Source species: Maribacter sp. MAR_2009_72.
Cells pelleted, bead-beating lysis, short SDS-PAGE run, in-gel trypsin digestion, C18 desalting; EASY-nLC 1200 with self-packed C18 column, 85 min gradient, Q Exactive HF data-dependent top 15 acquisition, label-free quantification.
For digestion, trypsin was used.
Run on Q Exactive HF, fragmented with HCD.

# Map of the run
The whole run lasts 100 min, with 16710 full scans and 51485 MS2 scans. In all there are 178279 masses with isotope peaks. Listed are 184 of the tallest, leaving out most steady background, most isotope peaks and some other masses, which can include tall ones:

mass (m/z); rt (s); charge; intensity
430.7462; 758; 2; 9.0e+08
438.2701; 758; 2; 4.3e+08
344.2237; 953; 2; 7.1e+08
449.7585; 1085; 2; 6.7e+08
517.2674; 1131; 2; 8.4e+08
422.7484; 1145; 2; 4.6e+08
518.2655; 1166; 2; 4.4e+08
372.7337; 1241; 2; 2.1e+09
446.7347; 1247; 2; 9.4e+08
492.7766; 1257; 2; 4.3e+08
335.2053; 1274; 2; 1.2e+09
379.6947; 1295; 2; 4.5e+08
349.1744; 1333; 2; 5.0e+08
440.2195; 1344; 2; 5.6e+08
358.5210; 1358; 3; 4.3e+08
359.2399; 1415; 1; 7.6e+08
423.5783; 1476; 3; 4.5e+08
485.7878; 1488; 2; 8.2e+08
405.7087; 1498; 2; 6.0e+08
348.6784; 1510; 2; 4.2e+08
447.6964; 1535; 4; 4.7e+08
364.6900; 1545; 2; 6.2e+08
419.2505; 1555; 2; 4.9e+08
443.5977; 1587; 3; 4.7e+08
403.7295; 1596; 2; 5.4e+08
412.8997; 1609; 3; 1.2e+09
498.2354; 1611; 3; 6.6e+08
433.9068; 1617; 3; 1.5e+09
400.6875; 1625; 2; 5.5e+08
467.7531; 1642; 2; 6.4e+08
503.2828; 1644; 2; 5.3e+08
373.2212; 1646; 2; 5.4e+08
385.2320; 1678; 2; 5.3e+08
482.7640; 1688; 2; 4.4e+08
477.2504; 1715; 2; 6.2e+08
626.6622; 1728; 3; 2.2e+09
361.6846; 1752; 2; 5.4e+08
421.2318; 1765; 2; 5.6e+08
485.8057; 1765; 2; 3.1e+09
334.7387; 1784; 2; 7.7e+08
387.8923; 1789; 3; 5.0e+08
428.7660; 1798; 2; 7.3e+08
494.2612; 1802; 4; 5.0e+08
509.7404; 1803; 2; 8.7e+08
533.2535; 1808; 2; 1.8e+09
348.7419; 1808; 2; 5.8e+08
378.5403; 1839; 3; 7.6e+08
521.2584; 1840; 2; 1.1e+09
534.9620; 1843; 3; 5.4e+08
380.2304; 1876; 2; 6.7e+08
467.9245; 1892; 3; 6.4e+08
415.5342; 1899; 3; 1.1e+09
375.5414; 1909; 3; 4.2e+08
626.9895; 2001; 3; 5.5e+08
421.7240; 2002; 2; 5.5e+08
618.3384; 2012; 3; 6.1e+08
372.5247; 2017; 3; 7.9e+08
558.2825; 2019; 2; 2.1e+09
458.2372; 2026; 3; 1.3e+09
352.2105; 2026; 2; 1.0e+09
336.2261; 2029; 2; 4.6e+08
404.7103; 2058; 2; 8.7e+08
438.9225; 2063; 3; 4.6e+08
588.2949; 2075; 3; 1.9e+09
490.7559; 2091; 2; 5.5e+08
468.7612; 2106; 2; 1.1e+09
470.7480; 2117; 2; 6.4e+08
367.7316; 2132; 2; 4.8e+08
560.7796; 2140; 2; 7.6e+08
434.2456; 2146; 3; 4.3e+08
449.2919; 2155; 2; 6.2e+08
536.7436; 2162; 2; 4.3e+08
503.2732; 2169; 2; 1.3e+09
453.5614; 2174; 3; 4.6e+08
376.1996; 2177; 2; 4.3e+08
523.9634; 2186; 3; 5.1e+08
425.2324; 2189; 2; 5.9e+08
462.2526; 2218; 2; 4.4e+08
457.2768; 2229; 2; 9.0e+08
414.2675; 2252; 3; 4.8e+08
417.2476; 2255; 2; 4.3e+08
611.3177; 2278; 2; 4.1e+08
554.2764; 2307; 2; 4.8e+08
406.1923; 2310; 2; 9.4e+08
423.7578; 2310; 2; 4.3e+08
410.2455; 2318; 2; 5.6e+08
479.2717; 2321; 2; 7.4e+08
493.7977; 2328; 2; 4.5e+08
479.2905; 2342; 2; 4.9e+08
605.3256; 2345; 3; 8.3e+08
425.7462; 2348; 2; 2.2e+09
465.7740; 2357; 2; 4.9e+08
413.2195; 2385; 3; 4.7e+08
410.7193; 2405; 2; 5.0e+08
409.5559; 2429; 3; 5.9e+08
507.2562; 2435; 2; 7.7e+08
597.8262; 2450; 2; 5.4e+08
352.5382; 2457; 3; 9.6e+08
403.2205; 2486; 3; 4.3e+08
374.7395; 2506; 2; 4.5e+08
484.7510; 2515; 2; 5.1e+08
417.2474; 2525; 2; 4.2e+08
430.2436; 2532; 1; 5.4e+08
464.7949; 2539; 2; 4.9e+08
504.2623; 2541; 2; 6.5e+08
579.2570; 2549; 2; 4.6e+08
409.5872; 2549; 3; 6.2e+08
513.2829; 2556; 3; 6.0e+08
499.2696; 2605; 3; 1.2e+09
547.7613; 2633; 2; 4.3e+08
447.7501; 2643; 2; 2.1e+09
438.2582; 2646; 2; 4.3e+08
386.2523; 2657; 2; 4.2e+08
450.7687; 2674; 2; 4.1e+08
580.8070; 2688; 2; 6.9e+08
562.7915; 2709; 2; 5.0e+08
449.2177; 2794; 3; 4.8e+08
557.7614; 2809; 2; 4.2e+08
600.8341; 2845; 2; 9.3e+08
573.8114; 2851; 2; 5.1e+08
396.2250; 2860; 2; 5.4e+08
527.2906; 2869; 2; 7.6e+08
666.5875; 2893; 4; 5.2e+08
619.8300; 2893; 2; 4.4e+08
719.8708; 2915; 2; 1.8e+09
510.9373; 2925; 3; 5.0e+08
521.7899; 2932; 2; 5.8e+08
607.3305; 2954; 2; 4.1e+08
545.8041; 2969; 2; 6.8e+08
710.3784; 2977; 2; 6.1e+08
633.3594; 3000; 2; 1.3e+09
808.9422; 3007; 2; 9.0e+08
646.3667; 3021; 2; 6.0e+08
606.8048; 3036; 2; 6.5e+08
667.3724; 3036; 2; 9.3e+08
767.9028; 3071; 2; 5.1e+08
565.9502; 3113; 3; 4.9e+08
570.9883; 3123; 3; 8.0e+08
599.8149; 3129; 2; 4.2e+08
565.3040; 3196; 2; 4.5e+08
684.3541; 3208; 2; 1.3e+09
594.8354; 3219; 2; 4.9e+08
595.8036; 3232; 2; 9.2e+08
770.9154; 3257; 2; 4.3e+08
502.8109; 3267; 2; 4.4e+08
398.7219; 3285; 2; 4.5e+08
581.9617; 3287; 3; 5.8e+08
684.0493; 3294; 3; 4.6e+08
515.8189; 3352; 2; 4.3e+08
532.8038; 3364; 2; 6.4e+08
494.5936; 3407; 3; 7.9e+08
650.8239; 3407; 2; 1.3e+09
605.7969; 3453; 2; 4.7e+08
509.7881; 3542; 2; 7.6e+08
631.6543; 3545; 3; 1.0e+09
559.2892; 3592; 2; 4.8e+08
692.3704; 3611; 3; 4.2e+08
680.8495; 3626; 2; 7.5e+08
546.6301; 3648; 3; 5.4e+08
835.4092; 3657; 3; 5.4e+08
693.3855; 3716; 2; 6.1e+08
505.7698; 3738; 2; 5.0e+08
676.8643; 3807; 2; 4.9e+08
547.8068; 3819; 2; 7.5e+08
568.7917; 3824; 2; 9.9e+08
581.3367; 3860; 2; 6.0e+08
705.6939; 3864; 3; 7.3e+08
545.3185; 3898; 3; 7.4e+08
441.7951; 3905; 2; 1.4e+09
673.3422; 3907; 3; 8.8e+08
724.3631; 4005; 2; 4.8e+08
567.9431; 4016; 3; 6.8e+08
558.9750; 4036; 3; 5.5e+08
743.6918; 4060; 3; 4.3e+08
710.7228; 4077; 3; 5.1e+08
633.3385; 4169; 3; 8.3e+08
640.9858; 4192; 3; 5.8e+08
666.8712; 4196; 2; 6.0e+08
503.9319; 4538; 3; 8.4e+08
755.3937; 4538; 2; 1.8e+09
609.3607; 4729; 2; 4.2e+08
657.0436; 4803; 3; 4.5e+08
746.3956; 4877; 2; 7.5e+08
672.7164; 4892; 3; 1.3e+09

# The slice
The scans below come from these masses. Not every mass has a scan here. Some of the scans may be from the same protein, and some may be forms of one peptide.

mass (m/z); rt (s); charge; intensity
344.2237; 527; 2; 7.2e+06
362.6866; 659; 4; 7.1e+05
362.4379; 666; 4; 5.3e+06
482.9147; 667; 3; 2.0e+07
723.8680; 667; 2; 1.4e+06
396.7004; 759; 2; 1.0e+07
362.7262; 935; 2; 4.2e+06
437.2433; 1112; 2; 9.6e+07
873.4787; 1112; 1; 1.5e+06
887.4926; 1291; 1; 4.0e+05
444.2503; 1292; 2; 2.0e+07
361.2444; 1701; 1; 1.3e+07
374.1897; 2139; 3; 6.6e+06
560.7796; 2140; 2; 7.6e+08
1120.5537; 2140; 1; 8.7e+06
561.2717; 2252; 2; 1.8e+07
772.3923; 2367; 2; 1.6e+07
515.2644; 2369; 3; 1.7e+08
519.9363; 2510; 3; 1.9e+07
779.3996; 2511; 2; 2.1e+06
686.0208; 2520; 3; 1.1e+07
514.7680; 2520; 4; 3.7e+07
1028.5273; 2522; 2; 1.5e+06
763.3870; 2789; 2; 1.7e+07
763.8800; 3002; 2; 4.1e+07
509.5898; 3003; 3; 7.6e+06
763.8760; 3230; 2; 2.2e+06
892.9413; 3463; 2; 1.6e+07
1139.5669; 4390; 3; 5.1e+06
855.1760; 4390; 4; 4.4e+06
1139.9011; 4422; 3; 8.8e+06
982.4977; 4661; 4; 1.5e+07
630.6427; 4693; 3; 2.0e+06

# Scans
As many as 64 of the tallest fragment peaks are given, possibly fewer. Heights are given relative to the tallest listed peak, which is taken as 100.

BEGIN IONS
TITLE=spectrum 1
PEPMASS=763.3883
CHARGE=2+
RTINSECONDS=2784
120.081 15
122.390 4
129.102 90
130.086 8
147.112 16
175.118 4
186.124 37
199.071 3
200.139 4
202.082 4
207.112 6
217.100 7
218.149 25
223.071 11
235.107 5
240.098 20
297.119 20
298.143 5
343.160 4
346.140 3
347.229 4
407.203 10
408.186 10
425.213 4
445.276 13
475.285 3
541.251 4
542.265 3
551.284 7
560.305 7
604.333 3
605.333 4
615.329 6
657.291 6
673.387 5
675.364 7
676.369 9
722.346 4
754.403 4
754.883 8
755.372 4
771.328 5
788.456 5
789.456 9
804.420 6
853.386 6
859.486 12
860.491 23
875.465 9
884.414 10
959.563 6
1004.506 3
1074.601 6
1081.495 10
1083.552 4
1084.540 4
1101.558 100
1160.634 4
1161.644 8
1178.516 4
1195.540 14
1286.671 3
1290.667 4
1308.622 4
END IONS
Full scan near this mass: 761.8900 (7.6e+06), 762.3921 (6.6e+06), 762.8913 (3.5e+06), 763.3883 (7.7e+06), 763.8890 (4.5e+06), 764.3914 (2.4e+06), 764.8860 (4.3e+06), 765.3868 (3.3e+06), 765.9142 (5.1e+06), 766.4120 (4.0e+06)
Ion assignments: 147.112 = y1+; 218.149 = y2+; 445.276 = y4+; 560.305 = y5+; 673.387 = y6+; 804.420 = y7+; 875.465 = y8+; 1004.506 = y9+; 1101.558 = y10+; 551.284 = y10++; 615.329 = y11++; 1286.671 = y12+; 240.098 = b2+; 297.119 = b3+; 425.213 = b4+; 722.346 = b7+; 853.386 = b8+; 1081.495 = b10+; 541.251 = b10++; 1195.540 = b11+; 1308.622 = b12+; 129.102 = y1-H2O+; 130.086 = y1-NH3+; 200.139 = y2-H2O+; 1083.552 = y10-H2O+; 1084.540 = y10-NH3+; 223.071 = b2-NH3+; 407.203 = b4-H2O+; 408.186 = b4-NH3+; 1178.516 = b11-NH3+; 186.124 = internal-GK; 343.160 = internal-LDN; 542.265 = internal-PEAML; 657.291 = internal-PEAMLD
Potential peptides: {"QE(-h2o)GKPEAMLDNIAK": 0.90}
Source protein: a variant or close relative of Elongation factor Ts (tsf, A0ABY0USL9, Maribacter dokdonensis)

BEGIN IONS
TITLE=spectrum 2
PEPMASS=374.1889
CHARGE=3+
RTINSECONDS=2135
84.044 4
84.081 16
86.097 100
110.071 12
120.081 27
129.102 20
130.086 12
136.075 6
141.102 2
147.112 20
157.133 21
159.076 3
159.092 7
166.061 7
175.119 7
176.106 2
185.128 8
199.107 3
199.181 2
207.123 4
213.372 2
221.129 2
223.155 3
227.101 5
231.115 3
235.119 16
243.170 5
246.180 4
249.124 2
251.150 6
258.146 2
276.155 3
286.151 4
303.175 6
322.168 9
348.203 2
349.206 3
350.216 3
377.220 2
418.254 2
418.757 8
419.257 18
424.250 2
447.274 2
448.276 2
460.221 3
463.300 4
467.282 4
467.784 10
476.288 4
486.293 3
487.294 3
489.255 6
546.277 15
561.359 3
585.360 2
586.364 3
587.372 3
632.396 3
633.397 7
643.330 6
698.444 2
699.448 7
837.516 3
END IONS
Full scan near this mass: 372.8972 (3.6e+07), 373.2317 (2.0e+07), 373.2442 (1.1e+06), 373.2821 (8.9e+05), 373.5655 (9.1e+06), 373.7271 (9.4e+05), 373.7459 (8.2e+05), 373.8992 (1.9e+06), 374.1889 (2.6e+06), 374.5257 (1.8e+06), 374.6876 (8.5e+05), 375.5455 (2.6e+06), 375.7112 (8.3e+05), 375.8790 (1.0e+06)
Ion assignments: 175.119 = y1+; 303.175 = y2+; 489.255 = y3+; 546.277 = y4+; 643.330 = y5+; 322.168 = y5++; 249.124 = b2+; 286.151 = y2-NH3+; 231.115 = b2-H2O+; 460.221 = b5-H2O+; 221.129 = a2+; 84.044 = Imm-Q-NH3; 120.081 = Imm-F; 159.092 = Imm-W
Potential peptides: {"FTTGAPGWQR": 0.99}

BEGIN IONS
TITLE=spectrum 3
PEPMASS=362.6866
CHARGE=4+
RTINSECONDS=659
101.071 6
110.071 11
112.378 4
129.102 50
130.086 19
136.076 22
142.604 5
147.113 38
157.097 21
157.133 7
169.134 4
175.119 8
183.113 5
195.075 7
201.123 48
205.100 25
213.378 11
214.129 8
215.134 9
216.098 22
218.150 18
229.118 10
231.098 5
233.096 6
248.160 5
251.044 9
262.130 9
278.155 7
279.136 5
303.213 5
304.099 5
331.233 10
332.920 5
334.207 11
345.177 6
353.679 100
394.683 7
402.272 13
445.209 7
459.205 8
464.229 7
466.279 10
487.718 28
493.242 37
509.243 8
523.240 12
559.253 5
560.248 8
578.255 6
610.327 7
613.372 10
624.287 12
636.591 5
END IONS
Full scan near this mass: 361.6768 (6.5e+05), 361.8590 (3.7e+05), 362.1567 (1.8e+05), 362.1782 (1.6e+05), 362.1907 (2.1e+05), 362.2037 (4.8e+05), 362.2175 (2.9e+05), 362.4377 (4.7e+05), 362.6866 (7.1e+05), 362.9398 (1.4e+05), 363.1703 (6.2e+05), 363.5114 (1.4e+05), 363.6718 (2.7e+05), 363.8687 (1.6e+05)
Ion assignments: 147.113 = y1+; 218.150 = y2+; 331.233 = y3+; 402.272 = y4+; 394.683 = b7++; 459.205 = b8++; 487.718 = b9++; 523.240 = b10++; 129.102 = y1-H2O+; 130.086 = y1-NH3+; 201.123 = y2-NH3+
Potential peptides: {"RADRDSSEGAAIAK via the M+1 peak": 0.99}
Source protein: Elongation factor Ts (tsf, A0ABY0USL9, Maribacter dokdonensis)

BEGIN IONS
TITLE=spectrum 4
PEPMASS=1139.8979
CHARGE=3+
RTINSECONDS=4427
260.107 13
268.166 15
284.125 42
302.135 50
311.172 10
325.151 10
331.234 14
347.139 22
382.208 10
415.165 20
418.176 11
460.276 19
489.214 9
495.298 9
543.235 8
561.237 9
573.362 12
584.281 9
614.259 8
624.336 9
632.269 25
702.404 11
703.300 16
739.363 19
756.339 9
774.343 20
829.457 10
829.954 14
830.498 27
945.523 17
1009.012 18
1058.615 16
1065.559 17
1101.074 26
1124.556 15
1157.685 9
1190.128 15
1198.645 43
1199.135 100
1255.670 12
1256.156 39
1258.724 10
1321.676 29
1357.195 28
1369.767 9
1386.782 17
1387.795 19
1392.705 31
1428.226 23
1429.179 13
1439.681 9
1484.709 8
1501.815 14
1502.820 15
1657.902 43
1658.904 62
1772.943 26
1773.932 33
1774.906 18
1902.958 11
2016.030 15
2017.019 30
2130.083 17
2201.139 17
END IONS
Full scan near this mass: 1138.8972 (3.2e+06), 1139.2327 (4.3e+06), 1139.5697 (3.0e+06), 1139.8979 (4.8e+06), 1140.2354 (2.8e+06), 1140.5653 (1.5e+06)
Ion assignments: 331.234 = y3+; 460.276 = y4+; 573.362 = y5+; 702.404 = y6+; 830.498 = y7+; 945.523 = y8+; 1058.615 = y9+; 1157.685 = y10+; 1321.676 = y24++; 1357.195 = y25++; 1392.705 = y26++; 1428.226 = y27++; 302.135 = b3+; 561.237 = b5+; 632.269 = b6+; 703.300 = b7+; 774.343 = b8+; 284.125 = b3-H2O+; 415.165 = b4-H2O+; 614.259 = b6-H2O+; 756.339 = b8-H2O+; 268.166 = internal-PVA; 311.172 = internal-NPV; 347.139 = internal-SMQ; 382.208 = internal-NPVA; 418.176 = internal-SMQA
Potential peptides: {"DVSMQAAAM(ox)NPVALN(deam)EEGVDQAVIDKEIEIAK via the M+2 peak": 0.40, "DVSMQAAAM(ox)N(deam)PVALNEEGVDQAVIDKEIEIAK via the M+2 peak": 0.35, "DVSMQAAAM(ox)NPVALNEEGVDQ(deam)AVIDKEIEIAK via the M+2 peak": 0.10}
Source protein: a variant or close relative of Elongation factor Ts (tsf, A0ABY0USL9, Maribacter dokdonensis)

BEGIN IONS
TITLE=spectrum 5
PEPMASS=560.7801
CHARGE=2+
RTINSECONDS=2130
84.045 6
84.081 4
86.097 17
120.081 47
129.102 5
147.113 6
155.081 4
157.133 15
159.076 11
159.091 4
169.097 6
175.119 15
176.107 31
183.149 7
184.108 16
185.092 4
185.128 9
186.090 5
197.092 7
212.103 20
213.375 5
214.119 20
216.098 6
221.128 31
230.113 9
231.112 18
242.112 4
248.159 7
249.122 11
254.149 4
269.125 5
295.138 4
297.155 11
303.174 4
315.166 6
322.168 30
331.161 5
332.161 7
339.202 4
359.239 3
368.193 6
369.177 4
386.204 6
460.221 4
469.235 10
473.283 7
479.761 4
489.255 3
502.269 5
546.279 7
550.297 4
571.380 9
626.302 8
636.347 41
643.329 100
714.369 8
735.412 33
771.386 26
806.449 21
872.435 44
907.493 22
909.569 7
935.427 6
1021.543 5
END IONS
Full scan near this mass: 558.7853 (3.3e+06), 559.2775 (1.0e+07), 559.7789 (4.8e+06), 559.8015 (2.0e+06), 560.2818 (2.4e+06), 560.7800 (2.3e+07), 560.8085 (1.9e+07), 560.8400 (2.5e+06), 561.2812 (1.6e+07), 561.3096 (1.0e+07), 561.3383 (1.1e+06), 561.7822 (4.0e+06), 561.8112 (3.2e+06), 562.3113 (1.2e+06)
Same neutral mass as scan 2, at another charge and at about the same time. Shared peaks include that scan's b2+, y1+, y2+, y3+, y4+, y5+ and y5++.
Ion assignments: 175.119 = y1+; 303.174 = y2+; 489.255 = y3+; 546.279 = y4+; 643.329 = y5+; 322.168 = y5++; 714.369 = y6+; 771.386 = y7+; 872.435 = y8+; 249.122 = b2+; 626.302 = y5-NH3+; 231.112 = b2-H2O+; 332.161 = b3-H2O+; 460.221 = b5-H2O+; 221.128 = a2+; 155.081 = internal-PG; 159.076 = internal-TG; 169.097 = internal-AP; 212.103 = internal-TGA-H2O; 230.113 = internal-TGA; 331.161 = internal-TTGA; 84.045 = Imm-Q-NH3; 120.081 = Imm-F; 159.091 = Imm-W
Potential peptides: {"FTTGAPGWQR": 0.99}
Likely also present: VNTAVYNALR/2 at m/z 560.81, with 214.119 = b2+; 315.166 = b3+; 359.239 = y3+; 386.204 = b4+; 473.283 = y4+; 636.347 = y5+; 735.412 = y6+; 806.449 = y7+; 907.493 = y8+; 1021.543 = y9+

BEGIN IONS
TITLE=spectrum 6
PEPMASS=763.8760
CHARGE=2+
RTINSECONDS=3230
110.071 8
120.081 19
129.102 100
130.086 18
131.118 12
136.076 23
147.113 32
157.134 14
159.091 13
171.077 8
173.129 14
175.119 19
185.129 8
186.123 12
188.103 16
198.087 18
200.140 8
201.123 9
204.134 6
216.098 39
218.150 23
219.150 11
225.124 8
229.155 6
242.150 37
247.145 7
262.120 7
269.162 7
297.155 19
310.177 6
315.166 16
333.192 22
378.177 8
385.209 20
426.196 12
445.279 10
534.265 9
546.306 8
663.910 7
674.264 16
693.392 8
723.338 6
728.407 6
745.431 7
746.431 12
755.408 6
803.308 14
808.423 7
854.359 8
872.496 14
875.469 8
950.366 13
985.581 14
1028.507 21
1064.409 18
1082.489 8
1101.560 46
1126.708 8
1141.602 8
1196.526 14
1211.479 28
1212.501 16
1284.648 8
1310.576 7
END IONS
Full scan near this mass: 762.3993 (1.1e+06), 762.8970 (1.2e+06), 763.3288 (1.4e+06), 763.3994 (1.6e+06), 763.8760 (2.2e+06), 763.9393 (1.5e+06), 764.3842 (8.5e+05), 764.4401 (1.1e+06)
Against scan 1, the neutral mass is about 0.98 Da heavier. Recurring here: that scan's y1+, y2+, y4+, y8+ and y10+. Shifted by that mass: scan 1's b4+ to 426.196, b7+ to 723.338, b8+ to 854.359, b10+ to 1082.489, b11+ to 1196.526.
Ion assignments: 147.113 = y1+; 218.150 = y2+; 445.279 = y4+; 875.469 = y8+; 1101.560 = y10+; 426.196 = b4+; 723.338 = b7+; 854.359 = b8+; 1082.489 = b10+; 1196.526 = b11+; 129.102 = y1-H2O+; 130.086 = y1-NH3+; 200.140 = y2-H2O+; 201.123 = y2-NH3+; 297.155 = internal-EGK-H2O; 315.166 = internal-EGK
Potential peptides: {"(pyro)-QEGKPEAMLDNIAK": 0.90}
Source protein: a variant or close relative of Elongation factor Ts (tsf, A0ABY0USL9, Maribacter dokdonensis)

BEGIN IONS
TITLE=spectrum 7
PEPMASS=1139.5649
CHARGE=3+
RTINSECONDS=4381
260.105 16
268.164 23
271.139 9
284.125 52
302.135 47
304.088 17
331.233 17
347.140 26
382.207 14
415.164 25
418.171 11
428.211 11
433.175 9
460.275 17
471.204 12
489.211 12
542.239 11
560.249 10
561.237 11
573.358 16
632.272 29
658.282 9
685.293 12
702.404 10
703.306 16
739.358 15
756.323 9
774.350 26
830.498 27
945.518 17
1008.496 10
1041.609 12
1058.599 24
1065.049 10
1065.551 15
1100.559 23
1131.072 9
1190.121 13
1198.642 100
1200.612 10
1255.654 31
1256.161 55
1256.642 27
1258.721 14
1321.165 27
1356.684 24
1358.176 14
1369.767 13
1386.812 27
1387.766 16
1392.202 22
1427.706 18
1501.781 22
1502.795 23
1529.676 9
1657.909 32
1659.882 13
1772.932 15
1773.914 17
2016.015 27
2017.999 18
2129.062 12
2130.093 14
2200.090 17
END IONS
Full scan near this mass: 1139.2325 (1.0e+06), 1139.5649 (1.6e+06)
Ion assignments: 331.233 = y3+; 460.275 = y4+; 573.358 = y5+; 702.404 = y6+; 830.498 = y7+; 945.518 = y8+; 1058.599 = y9+; 1321.165 = y24++; 1356.684 = y25++; 1392.202 = y26++; 1427.706 = y27++; 302.135 = b3+; 433.175 = b4+; 561.237 = b5+; 632.272 = b6+; 703.306 = b7+; 774.350 = b8+; 284.125 = b3-H2O+; 415.164 = b4-H2O+; 685.293 = b7-H2O+; 756.323 = b8-H2O+; 268.164 = internal-PVA; 271.139 = internal-QAA; 347.140 = internal-SMQ; 382.207 = internal-NPVA; 418.171 = internal-SMQA; 428.211 = internal-ALNE
Potential peptides: {"DVSMQAAAM(ox)NPVALNEEGVDQAVIDKEIEIAK via the M+2 peak": 0.65, "DVSMQAAAMNP(ox)VALNEEGVDQAVIDKEIEIAK via the M+2 peak": 0.25}
Source protein: a variant or close relative of Elongation factor Ts (tsf, A0ABY0USL9, Maribacter dokdonensis)

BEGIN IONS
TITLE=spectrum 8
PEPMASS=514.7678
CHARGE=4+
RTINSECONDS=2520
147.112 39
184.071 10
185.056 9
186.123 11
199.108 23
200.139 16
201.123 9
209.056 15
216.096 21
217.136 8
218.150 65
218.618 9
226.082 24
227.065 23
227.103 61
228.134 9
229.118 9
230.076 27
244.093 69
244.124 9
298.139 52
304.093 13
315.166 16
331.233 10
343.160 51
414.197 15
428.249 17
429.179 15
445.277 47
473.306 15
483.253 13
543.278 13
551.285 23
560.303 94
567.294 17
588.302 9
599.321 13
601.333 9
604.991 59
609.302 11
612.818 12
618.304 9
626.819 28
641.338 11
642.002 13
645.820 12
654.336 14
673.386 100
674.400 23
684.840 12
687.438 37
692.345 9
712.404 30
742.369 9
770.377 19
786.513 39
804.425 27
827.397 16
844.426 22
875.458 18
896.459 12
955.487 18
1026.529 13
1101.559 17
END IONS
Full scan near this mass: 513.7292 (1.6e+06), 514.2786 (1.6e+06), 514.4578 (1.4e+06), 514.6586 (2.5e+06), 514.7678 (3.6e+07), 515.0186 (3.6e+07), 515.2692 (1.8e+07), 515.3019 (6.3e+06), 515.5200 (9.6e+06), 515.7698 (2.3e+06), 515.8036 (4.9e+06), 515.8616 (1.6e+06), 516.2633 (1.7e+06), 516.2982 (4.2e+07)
Against scan 6, this peptide measures about 529.30 Da heavier. Recurring here: scan 6's y1+, y2+, y4+, y8+ and y10+. Shifted by that mass: that scan's b4+ to 955.487 (b8+ here).
Ion assignments: 147.112 = y1+; 218.150 = y2+; 331.233 = y3+; 445.277 = y4+; 560.303 = y5+; 673.386 = y6+; 804.425 = y7+; 875.458 = y8+; 1101.559 = y10+; 551.285 = y10++; 567.294 = y15+++; 604.991 = y16+++; 244.093 = b2+; 641.338 = b5+; 770.377 = b6+; 827.397 = b7+; 414.197 = b7++; 955.487 = b8+; 626.819 = b11++; 692.345 = b12++; 200.139 = y2-H2O+; 201.123 = y2-NH3+; 428.249 = y4-NH3+; 543.278 = y5-NH3+; 226.082 = b2-H2O+; 227.065 = b2-NH3+; 618.304 = b11-NH3++; 216.096 = a2+; 186.123 = internal-GK; 199.108 = internal-PE-CO; 227.103 = internal-PE; 228.134 = internal-NI; 229.118 = internal-LD; 230.076 = internal-DN; 298.139 = internal-PEA; 315.166 = internal-EGK; 343.160 = internal-LDN; 429.179 = internal-PEAM
Potential peptides: {"DQLRQEGKPEAMLDNIAK": 0.99}
Source protein: a variant or close relative of Elongation factor Ts (tsf, A0ABY0USL9, Maribacter dokdonensis)

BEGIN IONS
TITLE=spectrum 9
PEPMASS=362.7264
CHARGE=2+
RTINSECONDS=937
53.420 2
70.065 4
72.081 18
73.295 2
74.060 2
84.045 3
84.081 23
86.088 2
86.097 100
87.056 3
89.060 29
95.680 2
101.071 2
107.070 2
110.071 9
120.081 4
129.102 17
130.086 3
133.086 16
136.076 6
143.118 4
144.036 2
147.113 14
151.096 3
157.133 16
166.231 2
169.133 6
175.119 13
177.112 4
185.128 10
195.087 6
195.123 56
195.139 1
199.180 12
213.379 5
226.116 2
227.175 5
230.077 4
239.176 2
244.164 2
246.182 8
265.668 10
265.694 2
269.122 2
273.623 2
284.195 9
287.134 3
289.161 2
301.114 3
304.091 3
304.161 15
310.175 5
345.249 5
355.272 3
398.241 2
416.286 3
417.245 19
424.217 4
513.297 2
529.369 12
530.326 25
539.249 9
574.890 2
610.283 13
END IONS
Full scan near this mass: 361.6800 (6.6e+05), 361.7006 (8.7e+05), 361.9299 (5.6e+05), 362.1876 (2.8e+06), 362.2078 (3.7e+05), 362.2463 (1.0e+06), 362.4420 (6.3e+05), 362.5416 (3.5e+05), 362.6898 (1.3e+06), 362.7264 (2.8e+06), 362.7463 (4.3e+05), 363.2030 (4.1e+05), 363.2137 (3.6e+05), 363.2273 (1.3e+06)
Ion assignments: -
Potential peptides: unassigned

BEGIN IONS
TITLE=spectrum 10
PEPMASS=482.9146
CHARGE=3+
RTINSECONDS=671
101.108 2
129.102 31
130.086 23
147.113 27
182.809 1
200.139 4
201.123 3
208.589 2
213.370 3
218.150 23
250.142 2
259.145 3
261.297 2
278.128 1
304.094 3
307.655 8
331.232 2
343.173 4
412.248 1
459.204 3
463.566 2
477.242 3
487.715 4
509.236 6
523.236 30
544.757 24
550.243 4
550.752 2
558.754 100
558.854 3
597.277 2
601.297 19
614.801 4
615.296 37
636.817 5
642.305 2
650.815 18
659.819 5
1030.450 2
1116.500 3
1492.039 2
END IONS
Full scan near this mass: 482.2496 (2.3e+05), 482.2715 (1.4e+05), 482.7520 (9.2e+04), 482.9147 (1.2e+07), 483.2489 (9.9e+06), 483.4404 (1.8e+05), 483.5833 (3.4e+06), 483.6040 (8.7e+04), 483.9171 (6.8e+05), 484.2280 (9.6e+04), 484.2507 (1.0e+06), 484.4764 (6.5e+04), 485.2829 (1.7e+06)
Ion assignments: 147.113 = y1+; 218.150 = y2+; 331.232 = y3+; 343.173 = b3+; 250.142 = b4++; 307.655 = b5++; 459.204 = b8++; 487.715 = b9++; 523.236 = b10++; 1116.500 = b11+; 558.754 = b11++; 615.296 = b12++; 650.815 = b13++; 129.102 = y1-H2O+; 130.086 = y1-NH3+; 200.139 = y2-H2O+; 201.123 = y2-NH3+; 601.297 = y12-H2O++; 636.817 = y13-H2O++; 597.277 = b5-NH3+; 550.243 = b11-NH3++; 642.305 = b13-NH3++; 477.242 = precursor-NH3+++; 101.108 = Imm-K
Potential peptides: {"RADRDSSEGAAIAK": 0.99}
Source protein: Elongation factor Ts (tsf, A0ABY0USL9, Maribacter dokdonensis)

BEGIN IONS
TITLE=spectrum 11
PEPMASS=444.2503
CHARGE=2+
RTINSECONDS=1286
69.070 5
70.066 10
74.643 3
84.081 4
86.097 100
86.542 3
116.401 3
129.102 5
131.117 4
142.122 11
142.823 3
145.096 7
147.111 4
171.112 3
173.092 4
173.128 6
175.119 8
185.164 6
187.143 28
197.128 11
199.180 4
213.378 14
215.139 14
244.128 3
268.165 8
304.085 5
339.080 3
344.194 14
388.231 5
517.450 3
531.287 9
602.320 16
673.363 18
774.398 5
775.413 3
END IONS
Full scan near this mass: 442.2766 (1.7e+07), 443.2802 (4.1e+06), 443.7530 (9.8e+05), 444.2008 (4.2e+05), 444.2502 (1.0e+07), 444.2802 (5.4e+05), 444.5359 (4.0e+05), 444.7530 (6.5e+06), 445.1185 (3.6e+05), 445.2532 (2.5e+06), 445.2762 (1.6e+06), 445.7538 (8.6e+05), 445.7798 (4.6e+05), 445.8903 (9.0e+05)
Ion assignments: 175.119 = y1+; 388.231 = y3+; 531.287 = y4+; 602.320 = y5+; 673.363 = y6+; 774.398 = y7+; 215.139 = b2+; 197.128 = b2-H2O+; 268.165 = b3-H2O+; 187.143 = a2+; 145.096 = internal-TA-CO; 173.092 = internal-TA; 244.128 = internal-TAA; 86.097 = Imm-L/I
Potential peptides: {"ITAAE(me)VNR": 0.90}
Source protein: Elongation factor Ts (tsf, A0ABY0USL9, Maribacter dokdonensis)

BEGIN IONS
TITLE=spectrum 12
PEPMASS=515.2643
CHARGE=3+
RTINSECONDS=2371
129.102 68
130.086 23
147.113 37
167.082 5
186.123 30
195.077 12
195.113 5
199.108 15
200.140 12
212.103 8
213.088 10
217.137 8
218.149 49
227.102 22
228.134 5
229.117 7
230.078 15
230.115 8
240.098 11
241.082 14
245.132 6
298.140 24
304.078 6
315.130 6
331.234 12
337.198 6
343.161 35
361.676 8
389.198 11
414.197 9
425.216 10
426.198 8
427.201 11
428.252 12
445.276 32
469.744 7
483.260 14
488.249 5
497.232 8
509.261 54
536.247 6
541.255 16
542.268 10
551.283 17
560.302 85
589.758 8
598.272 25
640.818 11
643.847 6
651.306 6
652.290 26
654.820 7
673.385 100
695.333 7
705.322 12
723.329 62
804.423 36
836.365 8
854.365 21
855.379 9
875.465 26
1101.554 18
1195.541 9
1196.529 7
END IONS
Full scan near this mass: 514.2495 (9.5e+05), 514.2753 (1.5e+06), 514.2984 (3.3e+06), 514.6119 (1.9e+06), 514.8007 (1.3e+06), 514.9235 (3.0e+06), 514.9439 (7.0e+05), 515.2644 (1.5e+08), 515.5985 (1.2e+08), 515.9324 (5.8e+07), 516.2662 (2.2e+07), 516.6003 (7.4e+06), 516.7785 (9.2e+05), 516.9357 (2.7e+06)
Compared with scan 6, this peptide measures about 17.03 Da heavier. Recurring here: that scan's y1+, y2+, y4+, y8+ and y10+.
Ion assignments: 147.113 = y1+; 218.149 = y2+; 331.234 = y3+; 445.276 = y4+; 560.302 = y5+; 673.385 = y6+; 337.198 = y6++; 804.423 = y7+; 875.465 = y8+; 1101.554 = y10+; 551.283 = y10++; 643.847 = y12++; 315.130 = b3+; 129.102 = y1-H2O+; 130.086 = y1-NH3+; 200.140 = y2-H2O+; 428.252 = y4-NH3+; 240.098 = b2-H2O+; 241.082 = b2-NH3+; 425.216 = b4-H2O+; 426.198 = b4-NH3+; 651.306 = b6-H2O+; 652.290 = b6-NH3+; 723.329 = b7-NH3+; 361.676 = b7-H2O++; 854.365 = b8-NH3+; 427.201 = b8-H2O++; 541.255 = b10-H2O++; 1195.541 = b11-H2O+; 1196.529 = b11-NH3+; 598.272 = b11-H2O++; 654.820 = b12-H2O++; 230.115 = a2+; 509.261 = precursor-H2O+++; 186.123 = internal-GK; 199.108 = internal-PE-CO; 217.137 = internal-ML-CO; 227.102 = internal-PE; 228.134 = internal-NI; 229.117 = internal-LD; 230.078 = internal-DN; 245.132 = internal-ML; 298.140 = internal-PEA; 343.161 = internal-LDN; 414.197 = internal-DNIA
Potential peptides: {"QEGKPEAMLDNIAK": 0.99}
Source protein: a variant or close relative of Elongation factor Ts (tsf, A0ABY0USL9, Maribacter dokdonensis)

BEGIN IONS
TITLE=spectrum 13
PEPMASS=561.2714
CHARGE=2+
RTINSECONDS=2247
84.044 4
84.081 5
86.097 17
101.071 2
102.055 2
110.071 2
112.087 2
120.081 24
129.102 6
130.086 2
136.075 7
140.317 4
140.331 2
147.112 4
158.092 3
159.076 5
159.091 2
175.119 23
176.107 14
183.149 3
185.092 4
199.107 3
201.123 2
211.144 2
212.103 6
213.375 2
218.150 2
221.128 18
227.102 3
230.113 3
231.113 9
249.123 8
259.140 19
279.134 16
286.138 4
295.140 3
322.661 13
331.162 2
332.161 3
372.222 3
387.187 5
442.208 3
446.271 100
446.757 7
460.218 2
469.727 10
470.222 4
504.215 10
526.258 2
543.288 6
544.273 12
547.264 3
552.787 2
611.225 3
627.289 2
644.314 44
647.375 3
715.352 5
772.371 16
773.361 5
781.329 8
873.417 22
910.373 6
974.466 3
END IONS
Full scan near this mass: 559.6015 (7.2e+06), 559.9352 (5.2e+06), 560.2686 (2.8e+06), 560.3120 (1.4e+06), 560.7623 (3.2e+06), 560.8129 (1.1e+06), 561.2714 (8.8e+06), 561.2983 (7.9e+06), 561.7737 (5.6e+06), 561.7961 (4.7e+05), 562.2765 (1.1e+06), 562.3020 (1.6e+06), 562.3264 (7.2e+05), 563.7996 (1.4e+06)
Relative to scan 5, this peptide measures about 0.98 Da heavier. Shared peaks include scan 5's b2+ and y1+. Moved by the same mass, divided by the ion's charge: that scan's y4+ to 547.264, y5+ to 644.314, y5++ to 322.661, y6+ to 715.352, y7+ to 772.371.
Ion assignments: 175.119 = y1+; 547.264 = y4+; 644.314 = y5+; 322.661 = y5++; 715.352 = y6+; 772.371 = y7+; 873.417 = y8+; 974.466 = y9+; 249.123 = b2+; 158.092 = y1-NH3+; 627.289 = y5-NH3+; 231.113 = b2-H2O+; 332.161 = b3-H2O+; 460.218 = b5-H2O+; 221.128 = a2+; 212.103 = internal-TGA-H2O; 230.113 = internal-TGA; 331.162 = internal-TTGA; 112.087 = Imm-R-NH3; 120.081 = Imm-F; 159.091 = Imm-W
Potential peptides: {"FTTGAPGWQ(deam)R": 0.95}

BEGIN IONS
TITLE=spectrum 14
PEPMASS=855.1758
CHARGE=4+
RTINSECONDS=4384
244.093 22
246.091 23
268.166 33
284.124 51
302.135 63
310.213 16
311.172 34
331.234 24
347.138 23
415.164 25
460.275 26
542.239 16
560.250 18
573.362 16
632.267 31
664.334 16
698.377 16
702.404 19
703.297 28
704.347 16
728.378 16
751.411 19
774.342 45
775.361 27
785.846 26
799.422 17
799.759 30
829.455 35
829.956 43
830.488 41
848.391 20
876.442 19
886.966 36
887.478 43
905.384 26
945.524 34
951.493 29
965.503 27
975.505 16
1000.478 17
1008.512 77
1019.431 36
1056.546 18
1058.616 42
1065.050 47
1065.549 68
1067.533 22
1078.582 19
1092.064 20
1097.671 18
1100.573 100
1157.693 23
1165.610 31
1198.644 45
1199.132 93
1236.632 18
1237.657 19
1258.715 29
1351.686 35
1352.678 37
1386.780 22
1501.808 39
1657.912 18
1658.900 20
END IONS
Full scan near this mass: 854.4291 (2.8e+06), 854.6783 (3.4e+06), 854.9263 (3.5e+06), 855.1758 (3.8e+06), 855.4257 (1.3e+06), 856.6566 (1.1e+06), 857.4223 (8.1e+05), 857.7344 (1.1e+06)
Ion assignments: 331.234 = y3+; 460.275 = y4+; 573.362 = y5+; 702.404 = y6+; 830.488 = y7+; 945.524 = y8+; 1058.616 = y9+; 1157.693 = y10+; 1067.533 = y30+++; 1100.573 = y31+++; 302.135 = b3+; 632.267 = b6+; 703.297 = b7+; 774.342 = b8+; 284.124 = b3-H2O+; 415.164 = b4-H2O+; 268.166 = internal-PVA; 311.172 = internal-NPV; 347.138 = internal-SMQ
Potential peptides: {"DVSMQAAAM(ox)NPVALNEEGVDQAVIDKEIEIAK via the M+3 peak": 0.50, "DVSMQAAAMNP(ox)VALNEEGVDQAVIDKEIEIAK via the M+3 peak": 0.20, "DVSMQAAAM(ox)N(deam)PVALNEEGVDQAVIDKEIEIAK via the M+2 peak": 0.10, "DVSMQAAAM(ox)NPVALN(deam)EEGVDQAVIDKEIEIAK via the M+2 peak": 0.05}
Source protein: a variant or close relative of Elongation factor Ts (tsf, A0ABY0USL9, Maribacter dokdonensis)

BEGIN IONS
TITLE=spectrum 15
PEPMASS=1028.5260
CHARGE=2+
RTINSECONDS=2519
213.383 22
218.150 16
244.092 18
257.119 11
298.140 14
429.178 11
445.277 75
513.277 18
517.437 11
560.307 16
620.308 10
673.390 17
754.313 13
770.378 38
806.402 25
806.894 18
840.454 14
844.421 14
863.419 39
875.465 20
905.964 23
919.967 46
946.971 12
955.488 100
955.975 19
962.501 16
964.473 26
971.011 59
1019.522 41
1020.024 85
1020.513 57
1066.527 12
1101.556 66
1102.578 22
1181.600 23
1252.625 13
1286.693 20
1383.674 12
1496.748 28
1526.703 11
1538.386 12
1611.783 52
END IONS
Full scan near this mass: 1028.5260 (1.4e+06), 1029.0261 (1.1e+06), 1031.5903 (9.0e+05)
Same neutral mass as scan 8, at another charge and at about the same time. Recurring here: that scan's b6+, b8+, y2+, y4+, y5+, y6+, y8+ and y10+.
Ion assignments: 218.150 = y2+; 445.277 = y4+; 560.307 = y5+; 673.390 = y6+; 875.465 = y8+; 1101.556 = y10+; 1286.693 = y12+; 971.011 = y17++; 244.092 = b2+; 513.277 = b4+; 770.378 = b6+; 955.488 = b8+; 1181.600 = b10+; 1252.625 = b11+; 1383.674 = b12+; 1496.748 = b13+; 1611.783 = b14+; 806.402 = b14++; 863.419 = b15++; 919.967 = b16++; 962.501 = y17-NH3++; 946.971 = b17-NH3++; 1019.522 = precursor-H2O++; 1020.024 = precursor-NH3++; 298.140 = internal-PEA; 429.178 = internal-PEAM
Potential peptides: {"DQLRQEGKPEAMLDNIAK": 0.99}
Source protein: a variant or close relative of Elongation factor Ts (tsf, A0ABY0USL9, Maribacter dokdonensis)

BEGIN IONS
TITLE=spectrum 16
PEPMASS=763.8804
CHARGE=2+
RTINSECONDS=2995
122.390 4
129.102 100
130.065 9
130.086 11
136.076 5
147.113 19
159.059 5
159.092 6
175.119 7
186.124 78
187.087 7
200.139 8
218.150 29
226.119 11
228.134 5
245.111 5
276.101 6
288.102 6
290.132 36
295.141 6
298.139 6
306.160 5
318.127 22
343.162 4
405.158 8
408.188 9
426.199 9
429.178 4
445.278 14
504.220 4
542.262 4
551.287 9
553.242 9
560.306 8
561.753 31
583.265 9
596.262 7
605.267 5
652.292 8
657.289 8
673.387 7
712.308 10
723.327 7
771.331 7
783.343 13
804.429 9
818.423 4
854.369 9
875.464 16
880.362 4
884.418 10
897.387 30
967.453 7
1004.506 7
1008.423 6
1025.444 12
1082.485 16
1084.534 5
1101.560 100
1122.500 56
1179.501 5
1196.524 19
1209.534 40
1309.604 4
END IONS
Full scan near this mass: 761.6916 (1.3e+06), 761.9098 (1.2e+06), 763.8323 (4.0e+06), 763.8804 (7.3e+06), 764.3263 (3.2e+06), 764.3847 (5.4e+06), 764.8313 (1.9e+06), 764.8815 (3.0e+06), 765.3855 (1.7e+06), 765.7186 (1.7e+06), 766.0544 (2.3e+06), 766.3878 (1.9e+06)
The same precursor as scan 6, but 4 min earlier. Recurring here: that scan's b8+, b10+, b11+, y1+, y2+, y4+, y8+ and y10+.
Ion assignments: 147.113 = y1+; 218.150 = y2+; 445.278 = y4+; 560.306 = y5+; 673.387 = y6+; 804.429 = y7+; 875.464 = y8+; 1004.506 = y9+; 1101.560 = y10+; 551.287 = y10++; 426.199 = b4+; 652.292 = b6+; 723.327 = b7+; 854.369 = b8+; 967.453 = b9+; 1082.485 = b10+; 1196.524 = b11+; 1309.604 = b12+; 129.102 = y1-H2O+; 130.086 = y1-NH3+; 200.139 = y2-H2O+; 1084.534 = y10-NH3+; 408.188 = b4-H2O+; 1179.501 = b11-NH3+; 298.139 = internal-PEA; 343.162 = internal-LDN; 429.178 = internal-PEAM; 542.262 = internal-PEAML; 657.289 = internal-PEAMLD
Potential peptides: {"(pyro)-QEGKPEAMLDNIAK": 0.99}
Source protein: a variant or close relative of Elongation factor Ts (tsf, A0ABY0USL9, Maribacter dokdonensis)
Likely also present: MWSPQNAENYMR/2 at m/z 763.83, with 175.119 = y1+; 306.160 = y2+; 318.127 = b2+; 405.158 = b3+; 583.265 = y4+; 712.308 = y5+; 783.343 = y6+; 897.387 = y7+; 1025.444 = y8+; 1122.500 = y9+; 1209.534 = y10+

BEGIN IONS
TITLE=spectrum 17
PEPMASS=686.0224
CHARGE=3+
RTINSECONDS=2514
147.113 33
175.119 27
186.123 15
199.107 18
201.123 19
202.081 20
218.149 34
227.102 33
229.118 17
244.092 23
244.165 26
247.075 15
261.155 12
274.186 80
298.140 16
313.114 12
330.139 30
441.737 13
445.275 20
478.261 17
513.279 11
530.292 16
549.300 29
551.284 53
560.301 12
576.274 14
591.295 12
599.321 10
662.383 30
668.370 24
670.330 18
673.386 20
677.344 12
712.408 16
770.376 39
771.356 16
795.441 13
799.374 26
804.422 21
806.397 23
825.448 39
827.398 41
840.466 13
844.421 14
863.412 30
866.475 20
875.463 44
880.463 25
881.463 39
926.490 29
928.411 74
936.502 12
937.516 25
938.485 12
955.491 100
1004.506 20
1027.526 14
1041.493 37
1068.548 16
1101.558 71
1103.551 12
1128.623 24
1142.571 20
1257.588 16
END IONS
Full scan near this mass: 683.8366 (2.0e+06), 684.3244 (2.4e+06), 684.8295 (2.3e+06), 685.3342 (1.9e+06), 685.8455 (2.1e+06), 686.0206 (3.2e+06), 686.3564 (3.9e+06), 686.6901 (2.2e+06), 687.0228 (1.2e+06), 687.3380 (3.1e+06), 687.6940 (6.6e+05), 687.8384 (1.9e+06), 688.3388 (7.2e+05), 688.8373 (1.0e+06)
The same neutral mass as scan 8, in a different charge state and at about the same time. Recurring here: scan 8's y2+, y4+, y5+, y6+, y7+, y8+, y10+ and y10++.
Ion assignments: 147.113 = y1+; 218.149 = y2+; 445.275 = y4+; 560.301 = y5+; 673.386 = y6+; 804.422 = y7+; 875.463 = y8+; 1004.506 = y9+; 1101.558 = y10+; 551.284 = y10++; 244.092 = b2+; 513.279 = b4+; 770.376 = b6+; 827.398 = b7+; 955.491 = b8+; 591.295 = b10++; 806.397 = b14++; 863.412 = b15++; 201.123 = y2-NH3+; 298.140 = internal-PEA
Potential peptides: {"DQLRQEGKPEAMLDNIAK": 0.99}
Source protein: a variant or close relative of Elongation factor Ts (tsf, A0ABY0USL9, Maribacter dokdonensis)

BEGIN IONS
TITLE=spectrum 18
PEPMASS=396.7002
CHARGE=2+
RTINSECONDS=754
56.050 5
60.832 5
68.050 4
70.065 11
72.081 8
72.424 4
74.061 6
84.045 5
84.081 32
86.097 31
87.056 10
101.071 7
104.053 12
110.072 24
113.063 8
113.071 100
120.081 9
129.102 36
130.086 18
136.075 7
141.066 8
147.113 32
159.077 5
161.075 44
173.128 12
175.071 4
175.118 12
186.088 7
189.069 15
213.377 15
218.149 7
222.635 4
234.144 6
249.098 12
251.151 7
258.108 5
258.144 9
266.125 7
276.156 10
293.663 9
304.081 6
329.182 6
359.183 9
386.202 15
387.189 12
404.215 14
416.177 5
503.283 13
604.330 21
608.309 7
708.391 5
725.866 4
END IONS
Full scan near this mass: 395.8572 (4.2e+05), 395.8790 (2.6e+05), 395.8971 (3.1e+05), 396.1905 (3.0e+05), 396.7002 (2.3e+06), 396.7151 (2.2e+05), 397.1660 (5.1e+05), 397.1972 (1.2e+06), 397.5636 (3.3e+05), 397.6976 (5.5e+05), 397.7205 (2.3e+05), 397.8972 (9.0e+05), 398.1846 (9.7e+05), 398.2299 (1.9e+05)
Ion assignments: 147.113 = y1+; 276.156 = y2+; 404.215 = y3+; 503.283 = y4+; 604.330 = y5+; 189.069 = b2+; 129.102 = y1-H2O+; 130.086 = y1-NH3+; 258.144 = y2-H2O+; 386.202 = y3-H2O+; 387.189 = y3-NH3+; 293.663 = y5-H2O++; 359.183 = y6-H2O++; 161.075 = a2+; 329.182 = internal-TVQ; 72.081 = Imm-V; 74.061 = Imm-T; 84.045 = Imm-E-H2O; 84.081 = Imm-K-NH3; 101.071 = Imm-Q; 104.053 = Imm-M
Potential peptides: {"GMTVQEK": 0.99}
Source protein: Elongation factor Ts (tsf, A0ABY0USL9, Maribacter dokdonensis)

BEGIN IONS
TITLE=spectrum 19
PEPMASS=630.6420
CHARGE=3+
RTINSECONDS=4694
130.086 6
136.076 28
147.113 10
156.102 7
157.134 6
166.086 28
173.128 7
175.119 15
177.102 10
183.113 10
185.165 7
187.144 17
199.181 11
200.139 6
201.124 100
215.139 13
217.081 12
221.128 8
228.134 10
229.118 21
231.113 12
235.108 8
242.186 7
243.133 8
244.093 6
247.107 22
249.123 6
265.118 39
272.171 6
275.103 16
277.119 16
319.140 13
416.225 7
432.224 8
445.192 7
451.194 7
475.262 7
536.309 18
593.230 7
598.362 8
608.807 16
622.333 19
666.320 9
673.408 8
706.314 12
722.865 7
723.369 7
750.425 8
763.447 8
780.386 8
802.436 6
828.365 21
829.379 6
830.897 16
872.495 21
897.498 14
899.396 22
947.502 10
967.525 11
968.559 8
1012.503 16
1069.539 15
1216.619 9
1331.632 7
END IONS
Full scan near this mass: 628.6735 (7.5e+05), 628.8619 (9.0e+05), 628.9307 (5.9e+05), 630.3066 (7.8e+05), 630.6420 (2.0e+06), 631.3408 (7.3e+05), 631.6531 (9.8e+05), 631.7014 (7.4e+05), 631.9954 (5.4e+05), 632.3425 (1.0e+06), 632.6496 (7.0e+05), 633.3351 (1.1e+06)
Ion assignments: 175.119 = y1+; 475.262 = y4+; 622.333 = y5+; 750.425 = y6+; 897.498 = y7+; 1012.503 = y8+; 1069.539 = y9+; 1216.619 = y10+; 608.807 = y10++; 1331.632 = y11+; 666.320 = y11++; 722.865 = y12++; 780.386 = y13++; 830.897 = y14++; 229.118 = b2+; 445.192 = b4+; 201.124 = a2+; 723.369 = y12++ 13C
Potential peptides: {"DITDLDFGDFKFNVSR via the M+1 peak": 0.99}
Source protein: Repeat domain-containing protein (SAMN05192545_1989, A0ABY0UIX4, Maribacter dokdonensis)

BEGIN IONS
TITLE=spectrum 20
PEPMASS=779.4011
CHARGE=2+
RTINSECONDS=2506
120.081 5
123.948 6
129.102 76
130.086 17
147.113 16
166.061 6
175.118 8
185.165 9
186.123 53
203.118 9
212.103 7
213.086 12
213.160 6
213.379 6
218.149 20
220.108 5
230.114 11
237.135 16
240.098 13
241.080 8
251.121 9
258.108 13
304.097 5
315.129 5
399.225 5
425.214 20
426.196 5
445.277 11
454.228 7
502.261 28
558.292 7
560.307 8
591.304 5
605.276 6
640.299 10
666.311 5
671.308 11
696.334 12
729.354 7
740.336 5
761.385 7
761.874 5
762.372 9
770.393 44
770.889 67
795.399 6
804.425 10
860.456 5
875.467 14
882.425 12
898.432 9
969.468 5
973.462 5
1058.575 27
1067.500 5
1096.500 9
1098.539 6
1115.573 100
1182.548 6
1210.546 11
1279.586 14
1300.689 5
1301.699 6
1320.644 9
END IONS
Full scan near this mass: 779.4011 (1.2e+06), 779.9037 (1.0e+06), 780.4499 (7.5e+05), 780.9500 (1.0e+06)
Relative to scan 12, the neutral mass is about 14.02 Da heavier. Recurring here: that scan's b3+, y1+, y2+, y4+, y5+, y7+ and y8+. Shifted by that mass, divided by the ion's charge: scan 12's y10+ to 1115.573, y10++ to 558.292.
Ion assignments: 147.113 = y1+; 218.149 = y2+; 445.277 = y4+; 560.307 = y5+; 804.425 = y7+; 875.467 = y8+; 1115.573 = y10+; 558.292 = y10++; 1300.689 = y12+; 258.108 = b2+; 315.129 = b3+; 129.102 = y1-H2O+; 130.086 = y1-NH3+; 1098.539 = y10-NH3+; 240.098 = b2-H2O+; 241.080 = b2-NH3+; 425.214 = b4-H2O+; 426.196 = b4-NH3+; 666.311 = b6-NH3+; 1096.500 = b10-NH3+; 1210.546 = b11-NH3+; 605.276 = b11-H2O++; 230.114 = a2+; 770.393 = precursor-H2O++; 770.889 = precursor-NH3++; 186.123 = internal-GK; 671.308 = internal-PE(me)AMLD; 1301.699 = y12+ 13C
Potential peptides: {"QEGKPE(me)AMLDNIAK": 0.90}
Source protein: a variant or close relative of Elongation factor Ts (tsf, A0ABY0USL9, Maribacter dokdonensis)

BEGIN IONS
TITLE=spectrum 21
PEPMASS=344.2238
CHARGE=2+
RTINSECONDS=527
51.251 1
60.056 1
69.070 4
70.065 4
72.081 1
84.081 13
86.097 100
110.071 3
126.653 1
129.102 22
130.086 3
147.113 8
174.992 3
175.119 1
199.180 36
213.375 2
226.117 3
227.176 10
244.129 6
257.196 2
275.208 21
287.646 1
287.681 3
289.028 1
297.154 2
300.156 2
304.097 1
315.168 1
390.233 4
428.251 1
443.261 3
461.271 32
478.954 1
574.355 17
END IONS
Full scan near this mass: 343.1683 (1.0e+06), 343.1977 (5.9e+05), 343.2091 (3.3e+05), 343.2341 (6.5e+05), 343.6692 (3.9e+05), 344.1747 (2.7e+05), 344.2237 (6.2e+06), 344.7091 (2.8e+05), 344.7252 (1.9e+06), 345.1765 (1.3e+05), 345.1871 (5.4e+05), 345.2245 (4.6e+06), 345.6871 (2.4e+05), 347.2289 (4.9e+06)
Ion assignments: 147.113 = y1+; 390.233 = y4+; 461.271 = y5+; 574.355 = y6+; 287.681 = y6++; 227.176 = b2+; 129.102 = y1-H2O+; 130.086 = y1-NH3+; 443.261 = y5-H2O+; 199.180 = a2+; 226.117 = internal-GVS-H2O; 244.129 = internal-GVS; 315.168 = internal-AGVS; 72.081 = Imm-V; 84.081 = Imm-K-NH3; 86.097 = Imm-L/I
Potential peptides: {"LLAGVSK": 0.65}
Source protein: Repeat domain-containing protein (SAMN05192545_1989, A0ABY0UIX4, Maribacter dokdonensis), if the peptide is right

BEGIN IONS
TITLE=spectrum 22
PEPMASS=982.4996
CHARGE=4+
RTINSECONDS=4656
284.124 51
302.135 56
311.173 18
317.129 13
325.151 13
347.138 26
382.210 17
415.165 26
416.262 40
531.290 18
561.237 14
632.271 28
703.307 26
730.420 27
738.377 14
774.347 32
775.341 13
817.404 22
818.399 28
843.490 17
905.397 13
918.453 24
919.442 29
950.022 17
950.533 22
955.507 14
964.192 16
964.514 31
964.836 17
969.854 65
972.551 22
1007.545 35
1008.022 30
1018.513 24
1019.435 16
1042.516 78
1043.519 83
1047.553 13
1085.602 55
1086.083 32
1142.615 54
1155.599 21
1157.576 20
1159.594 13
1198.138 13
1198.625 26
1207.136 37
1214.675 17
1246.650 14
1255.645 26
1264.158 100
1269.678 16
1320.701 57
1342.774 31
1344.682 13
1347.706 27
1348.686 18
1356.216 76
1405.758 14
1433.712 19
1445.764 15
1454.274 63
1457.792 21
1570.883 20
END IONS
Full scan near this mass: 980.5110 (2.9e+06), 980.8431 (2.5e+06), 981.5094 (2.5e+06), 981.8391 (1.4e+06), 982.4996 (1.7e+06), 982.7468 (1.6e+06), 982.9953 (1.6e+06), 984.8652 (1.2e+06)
Ion assignments: 416.262 = y3+; 531.290 = y4+; 730.420 = y6+; 972.551 = y8+; 1214.675 = y10+; 1342.774 = y11+; 1457.792 = y12+; 1570.883 = y13+; 950.022 = y16++; 1007.545 = y17++; 1085.602 = y19++; 1142.615 = y20++; 1207.136 = y21++; 1264.158 = y22++; 1320.701 = y23++; 1356.216 = y24++; 1405.758 = y25++; 1454.274 = y26++; 969.854 = y26+++; 302.135 = b3+; 561.237 = b5+; 632.271 = b6+; 703.307 = b7+; 774.347 = b8+; 905.397 = b9+; 1019.435 = b10+; 1198.138 = y21-H2O++; 1198.625 = y21-NH3++; 1255.645 = y22-NH3++; 1347.706 = y24-NH3++; 1445.764 = y26-NH3++; 284.124 = b3-H2O+; 415.165 = b4-H2O+; 311.173 = internal-NPV; 317.129 = internal-AMN; 347.138 = internal-SMQ; 382.210 = internal-NPVA
Potential peptides: {"DVSMQAAAMNPVALNENGVDQTVIDKEIEIAKDQLR via the M+1 peak": 0.90}

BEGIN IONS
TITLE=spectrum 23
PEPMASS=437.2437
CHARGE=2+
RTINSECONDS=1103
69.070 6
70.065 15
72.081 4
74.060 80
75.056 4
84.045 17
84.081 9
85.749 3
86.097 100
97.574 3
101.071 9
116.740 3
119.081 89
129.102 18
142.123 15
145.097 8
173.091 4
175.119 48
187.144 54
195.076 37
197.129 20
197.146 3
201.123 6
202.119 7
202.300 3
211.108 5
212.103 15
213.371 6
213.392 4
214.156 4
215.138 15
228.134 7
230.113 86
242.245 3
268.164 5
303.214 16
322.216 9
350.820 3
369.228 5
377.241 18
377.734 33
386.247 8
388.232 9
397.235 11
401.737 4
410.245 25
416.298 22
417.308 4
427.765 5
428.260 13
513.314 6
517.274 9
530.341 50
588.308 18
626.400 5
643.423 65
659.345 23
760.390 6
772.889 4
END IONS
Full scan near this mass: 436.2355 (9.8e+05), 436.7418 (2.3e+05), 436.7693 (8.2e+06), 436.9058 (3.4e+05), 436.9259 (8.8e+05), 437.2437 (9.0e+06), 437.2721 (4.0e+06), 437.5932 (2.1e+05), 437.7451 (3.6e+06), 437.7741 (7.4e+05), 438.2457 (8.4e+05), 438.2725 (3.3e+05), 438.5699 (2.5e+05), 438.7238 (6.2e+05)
Compared with scan 11, the neutral mass is about 14.01 Da lighter. The peaks in common include scan 11's b2+, y1+ and y3+. Shifted by that mass: that scan's y4+ to 517.274, y5+ to 588.308, y6+ to 659.345, y7+ to 760.390.
Ion assignments: 175.119 = y1+; 388.232 = y3+; 517.274 = y4+; 588.308 = y5+; 659.345 = y6+; 760.390 = y7+; 215.138 = b2+; 197.129 = b2-H2O+; 268.164 = b3-H2O+; 187.144 = a2+; 72.081 = Imm-V; 74.060 = Imm-T; 84.045 = Imm-E-H2O; 86.097 = Imm-L/I
Potential peptides: {"ITAAEVNR": 0.99}
Source protein: Elongation factor Ts (tsf, A0ABY0USL9, Maribacter dokdonensis)

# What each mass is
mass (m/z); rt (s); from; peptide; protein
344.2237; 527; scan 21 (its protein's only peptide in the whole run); LLAGVSK (uncertain); Repeat domain-containing protein (A0ABY0UIX4), if the peptide is right (rests on one peptide)
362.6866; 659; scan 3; RADRDSSEGAAIAK via the M+1 peak; tsf
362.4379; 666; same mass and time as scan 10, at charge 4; RADRDSSEGAAIAK; tsf
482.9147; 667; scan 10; RADRDSSEGAAIAK; tsf
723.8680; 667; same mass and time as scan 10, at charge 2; RADRDSSEGAAIAK; tsf
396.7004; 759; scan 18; GMTVQEK; tsf
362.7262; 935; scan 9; unassigned; -
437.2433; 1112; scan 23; ITAAEVNR; tsf
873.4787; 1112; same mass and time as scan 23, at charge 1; ITAAEVNR; tsf
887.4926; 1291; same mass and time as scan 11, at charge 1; ITAAE(me)VNR; tsf
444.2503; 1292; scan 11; ITAAE(me)VNR; tsf
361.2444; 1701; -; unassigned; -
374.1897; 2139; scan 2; FTTGAPGWQR; -
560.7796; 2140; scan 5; FTTGAPGWQR; -
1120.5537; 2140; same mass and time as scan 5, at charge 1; FTTGAPGWQR; -
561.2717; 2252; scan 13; FTTGAPGWQ(deam)R; -
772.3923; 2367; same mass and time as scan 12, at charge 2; QEGKPEAMLDNIAK; a variant or close relative of tsf
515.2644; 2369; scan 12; QEGKPEAMLDNIAK; a variant or close relative of tsf
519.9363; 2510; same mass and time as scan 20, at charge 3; QEGKPE(me)AMLDNIAK; a variant or close relative of tsf
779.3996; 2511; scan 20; QEGKPE(me)AMLDNIAK; a variant or close relative of tsf
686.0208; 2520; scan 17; DQLRQEGKPEAMLDNIAK; a variant or close relative of tsf
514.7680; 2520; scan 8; DQLRQEGKPEAMLDNIAK; a variant or close relative of tsf
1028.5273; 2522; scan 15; DQLRQEGKPEAMLDNIAK; a variant or close relative of tsf
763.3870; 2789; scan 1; QE(-h2o)GKPEAMLDNIAK; a variant or close relative of tsf
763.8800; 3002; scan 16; (pyro)-QEGKPEAMLDNIAK; a variant or close relative of tsf
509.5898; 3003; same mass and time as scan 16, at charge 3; (pyro)-QEGKPEAMLDNIAK; a variant or close relative of tsf
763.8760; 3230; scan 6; (pyro)-QEGKPEAMLDNIAK; a variant or close relative of tsf
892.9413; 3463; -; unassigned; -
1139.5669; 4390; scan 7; DVSMQAAAM(ox)NPVALNEEGVDQAVIDKEIEIAK via the M+2 peak (site uncertain); a variant or close relative of tsf
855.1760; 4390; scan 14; DVSMQAAAM(ox)NPVALNEEGVDQAVIDKEIEIAK via the M+3 peak (modification uncertain); a variant or close relative of tsf
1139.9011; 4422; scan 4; DVSMQAAAM(ox)NPVALN(deam)EEGVDQAVIDKEIEIAK via the M+2 peak (uncertain); a variant or close relative of tsf
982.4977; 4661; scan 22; DVSMQAAAMNPVALNENGVDQTVIDKEIEIAKDQLR via the M+1 peak; -
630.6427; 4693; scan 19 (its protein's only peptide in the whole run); DITDLDFGDFKFNVSR via the M+1 peak; Repeat domain-containing protein (A0ABY0UIX4) (rests on one peptide)

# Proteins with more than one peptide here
- Scans 1, 3, 4, 6, 7, 8, 10, 11, 12, 14, 15, 16, 17, 18, 20 and 23: 6 peptides of Elongation factor Ts (tsf, A0ABY0USL9, Maribacter dokdonensis) or of its close relatives.